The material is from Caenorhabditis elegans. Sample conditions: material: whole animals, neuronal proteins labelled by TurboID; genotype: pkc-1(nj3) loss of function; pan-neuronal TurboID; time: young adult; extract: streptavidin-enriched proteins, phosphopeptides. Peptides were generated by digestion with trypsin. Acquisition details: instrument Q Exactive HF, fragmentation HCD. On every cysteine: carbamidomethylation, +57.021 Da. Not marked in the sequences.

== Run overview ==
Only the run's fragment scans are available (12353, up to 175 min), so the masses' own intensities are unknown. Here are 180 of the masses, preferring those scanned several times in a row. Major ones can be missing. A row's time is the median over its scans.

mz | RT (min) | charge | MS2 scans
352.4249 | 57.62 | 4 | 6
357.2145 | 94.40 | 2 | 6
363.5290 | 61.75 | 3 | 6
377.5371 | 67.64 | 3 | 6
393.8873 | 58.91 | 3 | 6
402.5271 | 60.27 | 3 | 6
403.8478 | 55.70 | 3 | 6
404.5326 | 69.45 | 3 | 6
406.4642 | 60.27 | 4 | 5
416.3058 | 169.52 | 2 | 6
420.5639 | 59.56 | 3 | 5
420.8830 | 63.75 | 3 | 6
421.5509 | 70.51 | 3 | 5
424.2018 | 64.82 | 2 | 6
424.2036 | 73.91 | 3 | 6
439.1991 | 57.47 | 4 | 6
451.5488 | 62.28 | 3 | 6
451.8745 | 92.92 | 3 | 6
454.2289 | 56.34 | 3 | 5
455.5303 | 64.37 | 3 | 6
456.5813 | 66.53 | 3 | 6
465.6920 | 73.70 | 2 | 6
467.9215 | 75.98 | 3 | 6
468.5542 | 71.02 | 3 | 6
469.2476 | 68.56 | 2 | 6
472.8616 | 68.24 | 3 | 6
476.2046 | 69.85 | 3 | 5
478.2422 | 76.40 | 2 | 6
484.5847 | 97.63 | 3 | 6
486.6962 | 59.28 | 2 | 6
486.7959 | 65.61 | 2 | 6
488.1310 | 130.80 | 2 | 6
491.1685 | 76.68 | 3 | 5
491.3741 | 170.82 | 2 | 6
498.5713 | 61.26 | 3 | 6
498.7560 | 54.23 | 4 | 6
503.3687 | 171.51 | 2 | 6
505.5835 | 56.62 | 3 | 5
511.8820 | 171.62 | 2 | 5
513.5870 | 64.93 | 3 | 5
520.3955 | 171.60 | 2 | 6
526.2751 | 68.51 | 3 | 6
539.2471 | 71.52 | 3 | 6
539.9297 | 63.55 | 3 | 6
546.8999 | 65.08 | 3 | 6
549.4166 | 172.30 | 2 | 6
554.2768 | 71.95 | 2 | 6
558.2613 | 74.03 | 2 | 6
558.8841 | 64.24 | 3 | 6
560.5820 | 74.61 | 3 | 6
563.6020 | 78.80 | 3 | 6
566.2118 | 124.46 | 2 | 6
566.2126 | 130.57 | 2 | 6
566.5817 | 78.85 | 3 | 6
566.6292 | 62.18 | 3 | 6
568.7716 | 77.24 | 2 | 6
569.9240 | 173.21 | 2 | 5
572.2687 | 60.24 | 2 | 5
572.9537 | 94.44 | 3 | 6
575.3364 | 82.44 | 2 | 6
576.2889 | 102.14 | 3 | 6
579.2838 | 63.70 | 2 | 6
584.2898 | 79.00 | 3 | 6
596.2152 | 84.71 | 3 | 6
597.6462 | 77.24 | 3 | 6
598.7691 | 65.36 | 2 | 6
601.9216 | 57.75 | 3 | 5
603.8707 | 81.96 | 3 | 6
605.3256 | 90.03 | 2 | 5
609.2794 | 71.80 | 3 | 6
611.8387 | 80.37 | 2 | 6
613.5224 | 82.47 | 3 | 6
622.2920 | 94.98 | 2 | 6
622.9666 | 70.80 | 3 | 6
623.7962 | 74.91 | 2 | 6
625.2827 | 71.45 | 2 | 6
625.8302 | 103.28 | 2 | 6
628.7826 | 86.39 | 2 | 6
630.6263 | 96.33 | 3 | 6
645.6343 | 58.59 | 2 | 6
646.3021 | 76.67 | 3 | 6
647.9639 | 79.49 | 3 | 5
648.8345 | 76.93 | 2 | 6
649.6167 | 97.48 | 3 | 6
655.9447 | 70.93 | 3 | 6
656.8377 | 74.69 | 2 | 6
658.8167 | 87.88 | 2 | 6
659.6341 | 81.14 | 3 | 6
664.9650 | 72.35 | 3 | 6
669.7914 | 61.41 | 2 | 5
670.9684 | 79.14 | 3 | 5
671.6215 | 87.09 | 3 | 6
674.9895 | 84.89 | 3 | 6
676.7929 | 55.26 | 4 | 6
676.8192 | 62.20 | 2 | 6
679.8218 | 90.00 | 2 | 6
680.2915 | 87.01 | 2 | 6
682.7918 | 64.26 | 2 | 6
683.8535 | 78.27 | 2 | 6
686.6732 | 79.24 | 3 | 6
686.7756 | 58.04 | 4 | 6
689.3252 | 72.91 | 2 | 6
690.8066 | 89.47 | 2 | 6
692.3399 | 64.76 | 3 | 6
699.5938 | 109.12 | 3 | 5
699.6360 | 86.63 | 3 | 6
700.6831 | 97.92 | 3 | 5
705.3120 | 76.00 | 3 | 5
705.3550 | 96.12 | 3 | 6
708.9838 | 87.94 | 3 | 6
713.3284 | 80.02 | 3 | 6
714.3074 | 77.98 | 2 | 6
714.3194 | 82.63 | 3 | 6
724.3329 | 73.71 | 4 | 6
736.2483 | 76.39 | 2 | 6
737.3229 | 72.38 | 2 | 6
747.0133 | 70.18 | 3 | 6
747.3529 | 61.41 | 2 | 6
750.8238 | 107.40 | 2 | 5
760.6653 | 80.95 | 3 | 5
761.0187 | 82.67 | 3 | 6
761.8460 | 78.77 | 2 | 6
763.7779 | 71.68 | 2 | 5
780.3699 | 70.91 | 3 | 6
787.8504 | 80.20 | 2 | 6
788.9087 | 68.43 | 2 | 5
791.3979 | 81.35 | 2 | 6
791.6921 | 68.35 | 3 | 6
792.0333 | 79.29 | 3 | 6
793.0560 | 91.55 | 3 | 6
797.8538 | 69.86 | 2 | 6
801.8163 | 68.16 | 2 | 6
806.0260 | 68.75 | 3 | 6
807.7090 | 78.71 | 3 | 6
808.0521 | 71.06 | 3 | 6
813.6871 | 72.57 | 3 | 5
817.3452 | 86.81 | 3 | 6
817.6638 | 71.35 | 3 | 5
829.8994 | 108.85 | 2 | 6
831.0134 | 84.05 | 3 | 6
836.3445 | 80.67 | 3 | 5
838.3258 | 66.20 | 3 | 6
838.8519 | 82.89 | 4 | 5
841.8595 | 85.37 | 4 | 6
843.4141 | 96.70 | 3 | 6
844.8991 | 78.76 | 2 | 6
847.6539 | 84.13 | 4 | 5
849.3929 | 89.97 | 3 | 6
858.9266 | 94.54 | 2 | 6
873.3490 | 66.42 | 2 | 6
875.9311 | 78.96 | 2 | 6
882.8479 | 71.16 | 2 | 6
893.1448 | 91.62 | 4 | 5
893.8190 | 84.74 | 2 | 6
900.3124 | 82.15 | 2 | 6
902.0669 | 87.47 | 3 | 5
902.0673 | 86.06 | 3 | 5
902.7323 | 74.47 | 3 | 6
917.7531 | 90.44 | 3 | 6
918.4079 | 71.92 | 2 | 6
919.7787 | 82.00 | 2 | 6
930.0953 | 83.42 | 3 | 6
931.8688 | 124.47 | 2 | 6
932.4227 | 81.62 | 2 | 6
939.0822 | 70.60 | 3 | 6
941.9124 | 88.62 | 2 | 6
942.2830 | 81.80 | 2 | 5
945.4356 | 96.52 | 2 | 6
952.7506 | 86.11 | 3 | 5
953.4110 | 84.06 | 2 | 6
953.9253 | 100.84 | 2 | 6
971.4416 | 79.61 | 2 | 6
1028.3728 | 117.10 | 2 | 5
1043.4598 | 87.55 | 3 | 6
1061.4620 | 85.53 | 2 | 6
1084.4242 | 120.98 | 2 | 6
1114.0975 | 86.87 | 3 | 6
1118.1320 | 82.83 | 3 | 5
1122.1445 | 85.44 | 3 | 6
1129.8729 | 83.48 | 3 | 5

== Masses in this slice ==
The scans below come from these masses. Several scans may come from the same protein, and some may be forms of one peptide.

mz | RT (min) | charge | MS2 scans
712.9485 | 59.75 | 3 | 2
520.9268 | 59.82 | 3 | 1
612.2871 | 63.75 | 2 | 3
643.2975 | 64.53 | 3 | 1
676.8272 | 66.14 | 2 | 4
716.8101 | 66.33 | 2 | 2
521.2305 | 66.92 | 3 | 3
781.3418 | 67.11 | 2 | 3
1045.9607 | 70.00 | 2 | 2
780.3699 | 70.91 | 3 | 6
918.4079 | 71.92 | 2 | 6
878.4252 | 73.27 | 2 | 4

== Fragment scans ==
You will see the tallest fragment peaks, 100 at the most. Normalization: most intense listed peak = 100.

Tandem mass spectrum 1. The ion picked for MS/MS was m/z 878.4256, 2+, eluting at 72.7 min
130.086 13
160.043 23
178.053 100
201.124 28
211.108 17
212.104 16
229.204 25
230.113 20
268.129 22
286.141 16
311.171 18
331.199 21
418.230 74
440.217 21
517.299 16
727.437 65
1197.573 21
Labelled peaks: 130.086 (y1-17), 201.124 (a2), 211.108 (b2-18), 212.104 (int GAT-18), 230.113 (int GAT), 268.129 (b3-18), 286.141 (b3), 331.199 (y3), 418.230 (y4), 440.217 (b5-18), 517.299 (y5), 727.437 (y7), 1197.573 (y11)
Top hit: EVGATTSTTT[Phospho]PIVSPSK
Match probability: 35%
Other candidates: EVGATTS[Phospho]TTTPIVSPSK 20%; EVGATTST[Phospho]TTPIVSPSK 15%; EVGATTSTT[Phospho]TPIVSPSK 15%
These differ only in where the modification sits.

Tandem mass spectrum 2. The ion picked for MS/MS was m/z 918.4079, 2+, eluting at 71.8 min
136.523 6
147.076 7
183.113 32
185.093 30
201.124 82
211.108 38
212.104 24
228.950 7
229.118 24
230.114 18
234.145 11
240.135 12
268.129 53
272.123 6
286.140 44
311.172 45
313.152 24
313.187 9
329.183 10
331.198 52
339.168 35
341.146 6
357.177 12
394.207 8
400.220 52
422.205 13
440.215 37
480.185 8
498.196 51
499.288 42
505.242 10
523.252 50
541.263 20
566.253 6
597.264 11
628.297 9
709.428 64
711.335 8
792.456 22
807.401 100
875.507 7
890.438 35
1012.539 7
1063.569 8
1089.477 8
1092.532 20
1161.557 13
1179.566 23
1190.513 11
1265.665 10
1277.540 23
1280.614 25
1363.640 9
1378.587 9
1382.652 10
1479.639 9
Labelled peaks: 185.093 (int PS), 201.124 (a2), 211.108 (b2-18), 212.104 (int GAT-18), 229.118 (b2), 230.114 (int GAT), 234.145 (y2), 268.129 (b3-18), 286.140 (b3), 313.187 (y3-18), 329.183 (a4), 331.198 (y3), 339.168 (b4-18), 357.177 (b4), 400.220 (y4-98), 440.215 (b5-18), 480.185 (y4-18), 498.196 (y4), 499.288 (y5-98), 541.263 (b6-18), 597.264 (y5), 628.297 (b7-18), 709.428 (y7-98), 807.401 (y7), 890.438 (y8-98), 1092.532 (y10-98), 1179.566 (y11-98), 1190.513 (y10), 1277.540 (y11), 1280.614 (y12-98), 1378.587 (y12), 1479.639 (y13)
Top hit: EVGATTSTTT[Phospho]PIVS[Phospho]PSK
Match probability: 90%
Other candidates: EVGATTST[Phospho]TTPIVS[Phospho]PSK 5%
These differ only in where the modification sits.

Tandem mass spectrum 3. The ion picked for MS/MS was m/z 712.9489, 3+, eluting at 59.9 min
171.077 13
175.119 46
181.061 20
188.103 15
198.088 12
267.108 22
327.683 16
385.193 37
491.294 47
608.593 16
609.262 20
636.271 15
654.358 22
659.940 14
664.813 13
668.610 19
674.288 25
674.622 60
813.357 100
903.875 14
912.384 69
Labelled peaks: 175.119 (y1), 188.103 (a2), 198.088 (b2-18), 327.683 (y5^2+), 385.193 (y6^2+), 491.294 (y4), 654.358 (y5), 813.357 (y13^2+), 912.384 (y15-98^2+)
Top hit: NTS[Phospho]EPREDDEDDYSTKR
Match probability: 70%
Other candidates: NT[Phospho]SEPREDDEDDYSTKR 20%
These differ only in where the modification sits.

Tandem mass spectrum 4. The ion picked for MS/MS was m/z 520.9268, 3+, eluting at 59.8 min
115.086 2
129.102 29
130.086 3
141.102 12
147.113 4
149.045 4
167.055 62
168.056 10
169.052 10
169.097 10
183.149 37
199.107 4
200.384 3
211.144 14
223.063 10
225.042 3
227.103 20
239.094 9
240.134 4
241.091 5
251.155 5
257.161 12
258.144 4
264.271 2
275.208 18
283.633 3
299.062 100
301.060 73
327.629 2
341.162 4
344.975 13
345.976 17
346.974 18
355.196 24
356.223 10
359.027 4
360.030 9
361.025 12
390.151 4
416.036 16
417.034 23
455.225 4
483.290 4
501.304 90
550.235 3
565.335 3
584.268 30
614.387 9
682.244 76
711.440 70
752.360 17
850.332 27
Labelled peaks: 129.102 (y1-18), 130.086 (y1-17), 141.102 (int PA-28), 147.113 (y1), 169.097 (int PA), 183.149 (int PL-28), 199.107 (int EP-28), 211.144 (int PL), 227.103 (int EP), 240.134 (b2-17), 251.155 (y4^2+), 257.161 (b2), 258.144 (int EK), 275.208 (y2), 341.162 (b6-98^2+), 355.196 (int PEK), 356.223 (y6^2+), 390.151 (b6^2+), 455.225 (b4-98), 483.290 (y4-18), 501.304 (y4), 565.335 (int PLPEK), 584.268 (b5-98), 614.387 (y5), 682.244 (b5), 711.440 (y6), 752.360 (b7-98), 850.332 (b7)
Top hit: KQS[Phospho]EEPAPLPEKK
Match probability: 99%

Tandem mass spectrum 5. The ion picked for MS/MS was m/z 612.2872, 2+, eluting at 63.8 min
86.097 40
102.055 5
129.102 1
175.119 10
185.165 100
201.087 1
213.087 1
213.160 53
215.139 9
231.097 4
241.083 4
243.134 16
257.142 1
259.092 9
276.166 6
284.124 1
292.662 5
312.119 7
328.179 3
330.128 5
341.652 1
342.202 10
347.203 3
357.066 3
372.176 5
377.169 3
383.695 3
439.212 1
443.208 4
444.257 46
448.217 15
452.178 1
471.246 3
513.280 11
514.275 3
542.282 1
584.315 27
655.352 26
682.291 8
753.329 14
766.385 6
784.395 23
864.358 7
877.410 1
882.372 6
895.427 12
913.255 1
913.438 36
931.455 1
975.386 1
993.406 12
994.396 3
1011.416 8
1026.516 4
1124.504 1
Labelled peaks: 86.097 (L/I immonium), 102.055 (E immonium), 175.119 (y1), 185.165 (a2), 201.087 (int EA), 213.160 (b2), 215.139 (int LE-28), 231.097 (int EE-28), 241.083 (int EE-18), 243.134 (int LE), 257.142 (y5-98^2+), 259.092 (int EE), 276.166 (y2), 292.662 (y6-98^2+), 312.119 (int EEA-18), 328.179 (y7-98^2+), 330.128 (int EEA), 341.652 (y6^2+), 342.202 (b3), 347.203 (y3), 372.176 (int LEE), 377.169 (y7^2+), 444.257 (y4), 471.246 (b4), 513.280 (y5-98), 542.282 (b5), 584.315 (y6-98), 655.352 (y7-98), 682.291 (y6), 753.329 (y7), 784.395 (y8-98), 864.358 (y8-18), 882.372 (y8), 913.438 (y9-98), 993.406 (y9-18), 994.396 (y9-17), 1011.416 (y9), 1026.516 (y10-98), 1124.504 (y10)
Top hit: VLEEAAS[Phospho]PATR
Match probability: 99%

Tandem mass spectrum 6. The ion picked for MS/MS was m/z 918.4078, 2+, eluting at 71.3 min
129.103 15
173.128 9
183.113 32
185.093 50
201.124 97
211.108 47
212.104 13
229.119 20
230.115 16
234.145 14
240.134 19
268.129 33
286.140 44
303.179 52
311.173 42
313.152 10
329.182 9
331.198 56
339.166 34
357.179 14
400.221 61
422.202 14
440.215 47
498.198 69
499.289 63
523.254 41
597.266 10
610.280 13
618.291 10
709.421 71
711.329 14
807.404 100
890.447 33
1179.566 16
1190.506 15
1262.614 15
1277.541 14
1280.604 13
Same precursor as scan 2. Shared peaks include scan 2's b4, y2, y3, y4, y5, y7, y10 and y11.
Labelled peaks: 129.103 (y1-18), 185.093 (int PS), 201.124 (a2), 211.108 (b2-18), 212.104 (int GAT-18), 229.119 (b2), 230.115 (int GAT), 234.145 (y2), 268.129 (b3-18), 286.140 (b3), 329.182 (a4), 331.198 (y3), 339.166 (b4-18), 357.179 (b4), 400.221 (y4-98), 440.215 (b5-18), 498.198 (y4), 499.289 (y5-98), 597.266 (y5), 709.421 (y7-98), 807.404 (y7), 890.447 (y8-98), 1179.566 (y11-98), 1190.506 (y10), 1277.541 (y11)
Top hit: EVGATTSTTT[Phospho]PIVS[Phospho]PSK
Match probability: 80%
Other candidates: EVGATTST[Phospho]TTPIVS[Phospho]PSK 10%
These differ only in where the modification sits.

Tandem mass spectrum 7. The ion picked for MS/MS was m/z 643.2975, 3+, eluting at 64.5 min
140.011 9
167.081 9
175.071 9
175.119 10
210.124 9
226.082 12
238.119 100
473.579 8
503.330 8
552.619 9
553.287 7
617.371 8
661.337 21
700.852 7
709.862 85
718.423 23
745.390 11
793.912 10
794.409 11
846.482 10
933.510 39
Labelled peaks: 175.071 (b2), 175.119 (y1), 503.330 (y4), 617.371 (y5), 661.337 (y12^2+), 700.852 (y13-18^2+), 709.862 (y13^2+), 718.423 (y6), 745.390 (y14^2+), 793.912 (y15^2+), 794.409 (y15^2+ iso1), 846.482 (y7), 933.510 (y8)
Top hit: SSS[Phospho]PAPSDSVSQTNSLKR
Match probability: 90%

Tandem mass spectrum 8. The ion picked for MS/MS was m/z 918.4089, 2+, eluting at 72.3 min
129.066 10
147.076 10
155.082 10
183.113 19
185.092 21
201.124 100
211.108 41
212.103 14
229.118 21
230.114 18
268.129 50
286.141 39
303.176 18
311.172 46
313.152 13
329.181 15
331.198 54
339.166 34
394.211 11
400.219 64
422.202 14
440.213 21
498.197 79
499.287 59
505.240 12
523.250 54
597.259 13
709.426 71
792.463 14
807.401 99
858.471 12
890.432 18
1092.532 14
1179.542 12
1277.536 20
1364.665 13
Same precursor as scan 2. The peaks in common include scan 2's b2, b3, y3, y4, y5, y7 and y11.
Labelled peaks: 129.066 (int GA), 185.092 (int PS), 201.124 (a2), 211.108 (b2-18), 212.103 (int GAT-18), 229.118 (b2), 230.114 (int GAT), 268.129 (b3-18), 286.141 (b3), 329.181 (int VGAT), 331.198 (y3), 339.166 (b4-18), 400.219 (y4-98), 440.213 (b5-18), 498.197 (y4), 499.287 (y5-98), 597.259 (y5), 709.426 (y7-98), 807.401 (y7), 890.432 (y8-98), 1092.532 (y10-98), 1277.536 (y11)
Top hit: EVGATTSTTT[Phospho]PIVS[Phospho]PSK
Match probability: 75%
Other candidates: EVGATTST[Phospho]TTPIVS[Phospho]PSK 15%
These differ only in where the modification sits.

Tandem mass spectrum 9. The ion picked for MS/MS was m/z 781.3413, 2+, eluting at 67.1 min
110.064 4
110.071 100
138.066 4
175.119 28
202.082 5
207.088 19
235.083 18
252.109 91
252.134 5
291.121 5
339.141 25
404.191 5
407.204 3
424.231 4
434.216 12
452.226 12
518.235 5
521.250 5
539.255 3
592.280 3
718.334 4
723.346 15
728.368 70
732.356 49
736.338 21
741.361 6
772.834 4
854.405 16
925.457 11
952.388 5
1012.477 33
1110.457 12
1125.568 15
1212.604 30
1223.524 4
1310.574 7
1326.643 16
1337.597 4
Labelled peaks: 110.071 (H immonium), 175.119 (y1), 202.082 (int NS), 235.083 (b2-17), 252.109 (b2), 339.141 (b3), 404.191 (y3), 424.231 (a4), 434.216 (b4-18), 452.226 (b4), 518.235 (y4), 521.250 (b5-18), 539.255 (b5), 592.280 (b6-18), 728.368 (y6), 732.356 (parent-98^2+), 736.338 (b8-98), 772.834 (parent-17^2+), 854.405 (y8-98), 952.388 (y8), 1012.477 (y10-98), 1110.457 (y10), 1125.568 (y11-98), 1212.604 (y12-98), 1310.574 (y12), 1326.643 (y13-98)
Top hit: HNSISAGS[Phospho]PLNNDR
Match probability: 99%

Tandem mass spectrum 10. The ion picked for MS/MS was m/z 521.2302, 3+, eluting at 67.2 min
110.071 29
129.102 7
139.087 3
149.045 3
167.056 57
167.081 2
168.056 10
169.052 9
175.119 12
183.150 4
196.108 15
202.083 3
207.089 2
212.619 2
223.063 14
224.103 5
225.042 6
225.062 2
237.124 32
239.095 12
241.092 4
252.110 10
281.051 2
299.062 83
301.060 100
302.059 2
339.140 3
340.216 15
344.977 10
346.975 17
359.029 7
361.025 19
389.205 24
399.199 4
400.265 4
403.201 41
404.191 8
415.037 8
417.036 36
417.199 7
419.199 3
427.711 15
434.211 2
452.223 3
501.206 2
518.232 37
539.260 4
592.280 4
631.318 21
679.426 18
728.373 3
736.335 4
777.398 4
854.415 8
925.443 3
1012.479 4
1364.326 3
The same neutral mass as scan 9, at another charge and at about the same time. Shared peaks include scan 9's b2, b3, b4, b5, y1, y3, y4 and y6.
Labelled peaks: 110.071 (H immonium), 175.119 (y1), 252.110 (b2), 339.140 (b3), 399.199 (y7-98^2+), 404.191 (y3), 417.199 (b9-98^2+), 427.711 (y8-98^2+), 434.211 (b4-18), 452.223 (b4), 501.206 (y4-17), 518.232 (y4), 539.260 (b5), 592.280 (b6-18), 631.318 (y5), 728.373 (y6), 736.335 (b8-98), 854.415 (y8-98), 925.443 (y9-98), 1012.479 (y10-98)
Top hit: HNSISAGS[Phospho]PLNNDR
Match probability: 99%

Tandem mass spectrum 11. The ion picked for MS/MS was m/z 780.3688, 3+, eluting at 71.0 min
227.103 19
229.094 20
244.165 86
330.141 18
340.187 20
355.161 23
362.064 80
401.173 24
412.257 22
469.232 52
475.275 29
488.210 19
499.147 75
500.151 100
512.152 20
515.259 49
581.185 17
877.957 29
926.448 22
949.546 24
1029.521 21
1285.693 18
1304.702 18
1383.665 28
Labelled peaks: 244.165 (y2), 330.141 (int NNT), 340.187 (int PEL), 355.161 (int EPGA), 412.257 (y4), 469.232 (int PELE), 488.210 (b5), 515.259 (y9^2+), 926.448 (y17^2+), 1029.521 (y9), 1285.693 (y13-98), 1383.665 (y13)
Top hit: SANNTPELEPGAEPPQKS[Phospho]PAPK
Match probability: 60%

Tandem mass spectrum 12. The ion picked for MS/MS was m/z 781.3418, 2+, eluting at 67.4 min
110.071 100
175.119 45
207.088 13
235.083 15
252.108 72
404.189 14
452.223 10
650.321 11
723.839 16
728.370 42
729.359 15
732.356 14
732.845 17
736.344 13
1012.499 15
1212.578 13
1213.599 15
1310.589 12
Same neutral mass as scan 10, in a different charge state and at about the same time. The peaks in common include that scan's b2, b4, y1, y3 and y6.
Labelled peaks: 110.071 (H immonium), 175.119 (y1), 235.083 (b2-17), 252.108 (b2), 404.189 (y3), 452.223 (b4), 728.370 (y6), 732.356 (parent-98^2+), 736.344 (b8-98), 1012.499 (y10-98), 1212.578 (y12-98), 1310.589 (y12)
Top hit: HNSISAGS[Phospho]PLNNDR
Match probability: 70%
Other candidates: HNSIS[Phospho]AGSPLNNDR 20%
These differ only in where the modification sits.

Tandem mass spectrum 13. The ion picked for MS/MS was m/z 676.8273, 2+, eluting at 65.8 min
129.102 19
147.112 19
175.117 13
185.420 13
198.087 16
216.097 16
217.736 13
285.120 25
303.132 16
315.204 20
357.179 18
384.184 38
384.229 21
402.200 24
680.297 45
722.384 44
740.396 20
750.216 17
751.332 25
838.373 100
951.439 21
Labelled peaks: 129.102 (y1-18), 147.112 (y1), 198.087 (int NT-18), 216.097 (int NT), 315.204 (y3), 384.184 (b4-18), 384.229 (y4-98), 402.200 (b4), 680.297 (y6), 740.396 (y8-98), 751.332 (y7), 838.373 (y8), 951.439 (y9)
Top hit: VSNTISAPTS[Phospho]PAK
Match probability: 95%

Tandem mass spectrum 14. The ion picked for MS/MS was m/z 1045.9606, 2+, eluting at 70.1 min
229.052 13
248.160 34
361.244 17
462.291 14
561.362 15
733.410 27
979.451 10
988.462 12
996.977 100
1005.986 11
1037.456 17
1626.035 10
Labelled peaks: 248.160 (y2), 361.244 (y3), 462.291 (y4), 561.362 (y5), 733.410 (y7), 996.977 (parent-98^2+)
Top hit: TSSGSLNKGDS[Phospho]EDGDVTLTK
Match probability: 25%
Other candidates: TS[Phospho]SGSLNKGDSEDGDVTLTK 20%; TSS[Phospho]GSLNKGDSEDGDVTLTK 20%; TSSGS[Phospho]LNKGDSEDGDVTLTK 15%
These differ only in where the modification sits.

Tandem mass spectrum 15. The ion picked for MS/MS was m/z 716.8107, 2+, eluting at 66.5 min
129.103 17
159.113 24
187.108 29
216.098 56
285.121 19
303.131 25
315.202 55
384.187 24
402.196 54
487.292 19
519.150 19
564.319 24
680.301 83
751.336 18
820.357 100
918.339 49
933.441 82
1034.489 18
Compared with scan 13, this peptide measures about 79.97 Da heavier. The peaks in common include that scan's b4, y3, y6 and y7. Shifted by that mass: that scan's y8 to 918.339.
Labelled peaks: 129.103 (y1-18), 159.113 (a2), 187.108 (b2), 216.098 (int NT), 285.121 (int SNT-18), 303.131 (int SNT), 315.202 (y3), 384.187 (b4-18), 402.196 (b4), 680.301 (y6), 751.336 (y7), 820.357 (y8-98), 918.339 (y8), 933.441 (y9-98), 1034.489 (y10-98)
Top hit: VSNTIS[Phospho]APTS[Phospho]PAK
Match probability: 95%

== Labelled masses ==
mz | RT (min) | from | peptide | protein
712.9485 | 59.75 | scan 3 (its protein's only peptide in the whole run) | NTS[Phospho]EPREDDEDDYSTKR (site uncertain) | cebp-2 (rests on one peptide)
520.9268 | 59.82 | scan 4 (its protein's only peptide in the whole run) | KQS[Phospho]EEPAPLPEKK | let-858 (rests on one peptide)
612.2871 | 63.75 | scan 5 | VLEEAAS[Phospho]PATR | itsn-1
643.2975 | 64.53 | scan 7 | SSS[Phospho]PAPSDSVSQTNSLKR | unc-31
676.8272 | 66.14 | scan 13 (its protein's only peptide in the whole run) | VSNTISAPTS[Phospho]PAK | snn-1 (rests on one peptide)
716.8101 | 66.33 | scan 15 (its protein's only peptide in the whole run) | VSNTIS[Phospho]APTS[Phospho]PAK | snn-1 (rests on one peptide)
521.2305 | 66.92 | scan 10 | HNSISAGS[Phospho]PLNNDR | itsn-1
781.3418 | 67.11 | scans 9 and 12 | HNSISAGS[Phospho]PLNNDR | itsn-1
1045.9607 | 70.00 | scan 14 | TSSGSLNKGDS[Phospho]EDGDVTLTK (only a guess) | unc-31, if the peptide is right
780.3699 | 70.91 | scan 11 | SANNTPELEPGAEPPQKS[Phospho]PAPK (uncertain) | itsn-1, if the peptide is right
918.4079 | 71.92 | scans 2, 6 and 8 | EVGATTSTTT[Phospho]PIVS[Phospho]PSK (site uncertain) | itsn-1
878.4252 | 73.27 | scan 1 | EVGATTSTTT[Phospho]PIVSPSK (site uncertain) | itsn-1

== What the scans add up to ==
- Scans 1, 2, 5, 6, 8, 9, 10 and 12: 3 peptides of Intersectin-1 (itsn-1, A0A0K3AS36). These scans cover residues 146-159, 838-854 and 1021-1031 of its 1087 residues. Scan 11 may belong here too.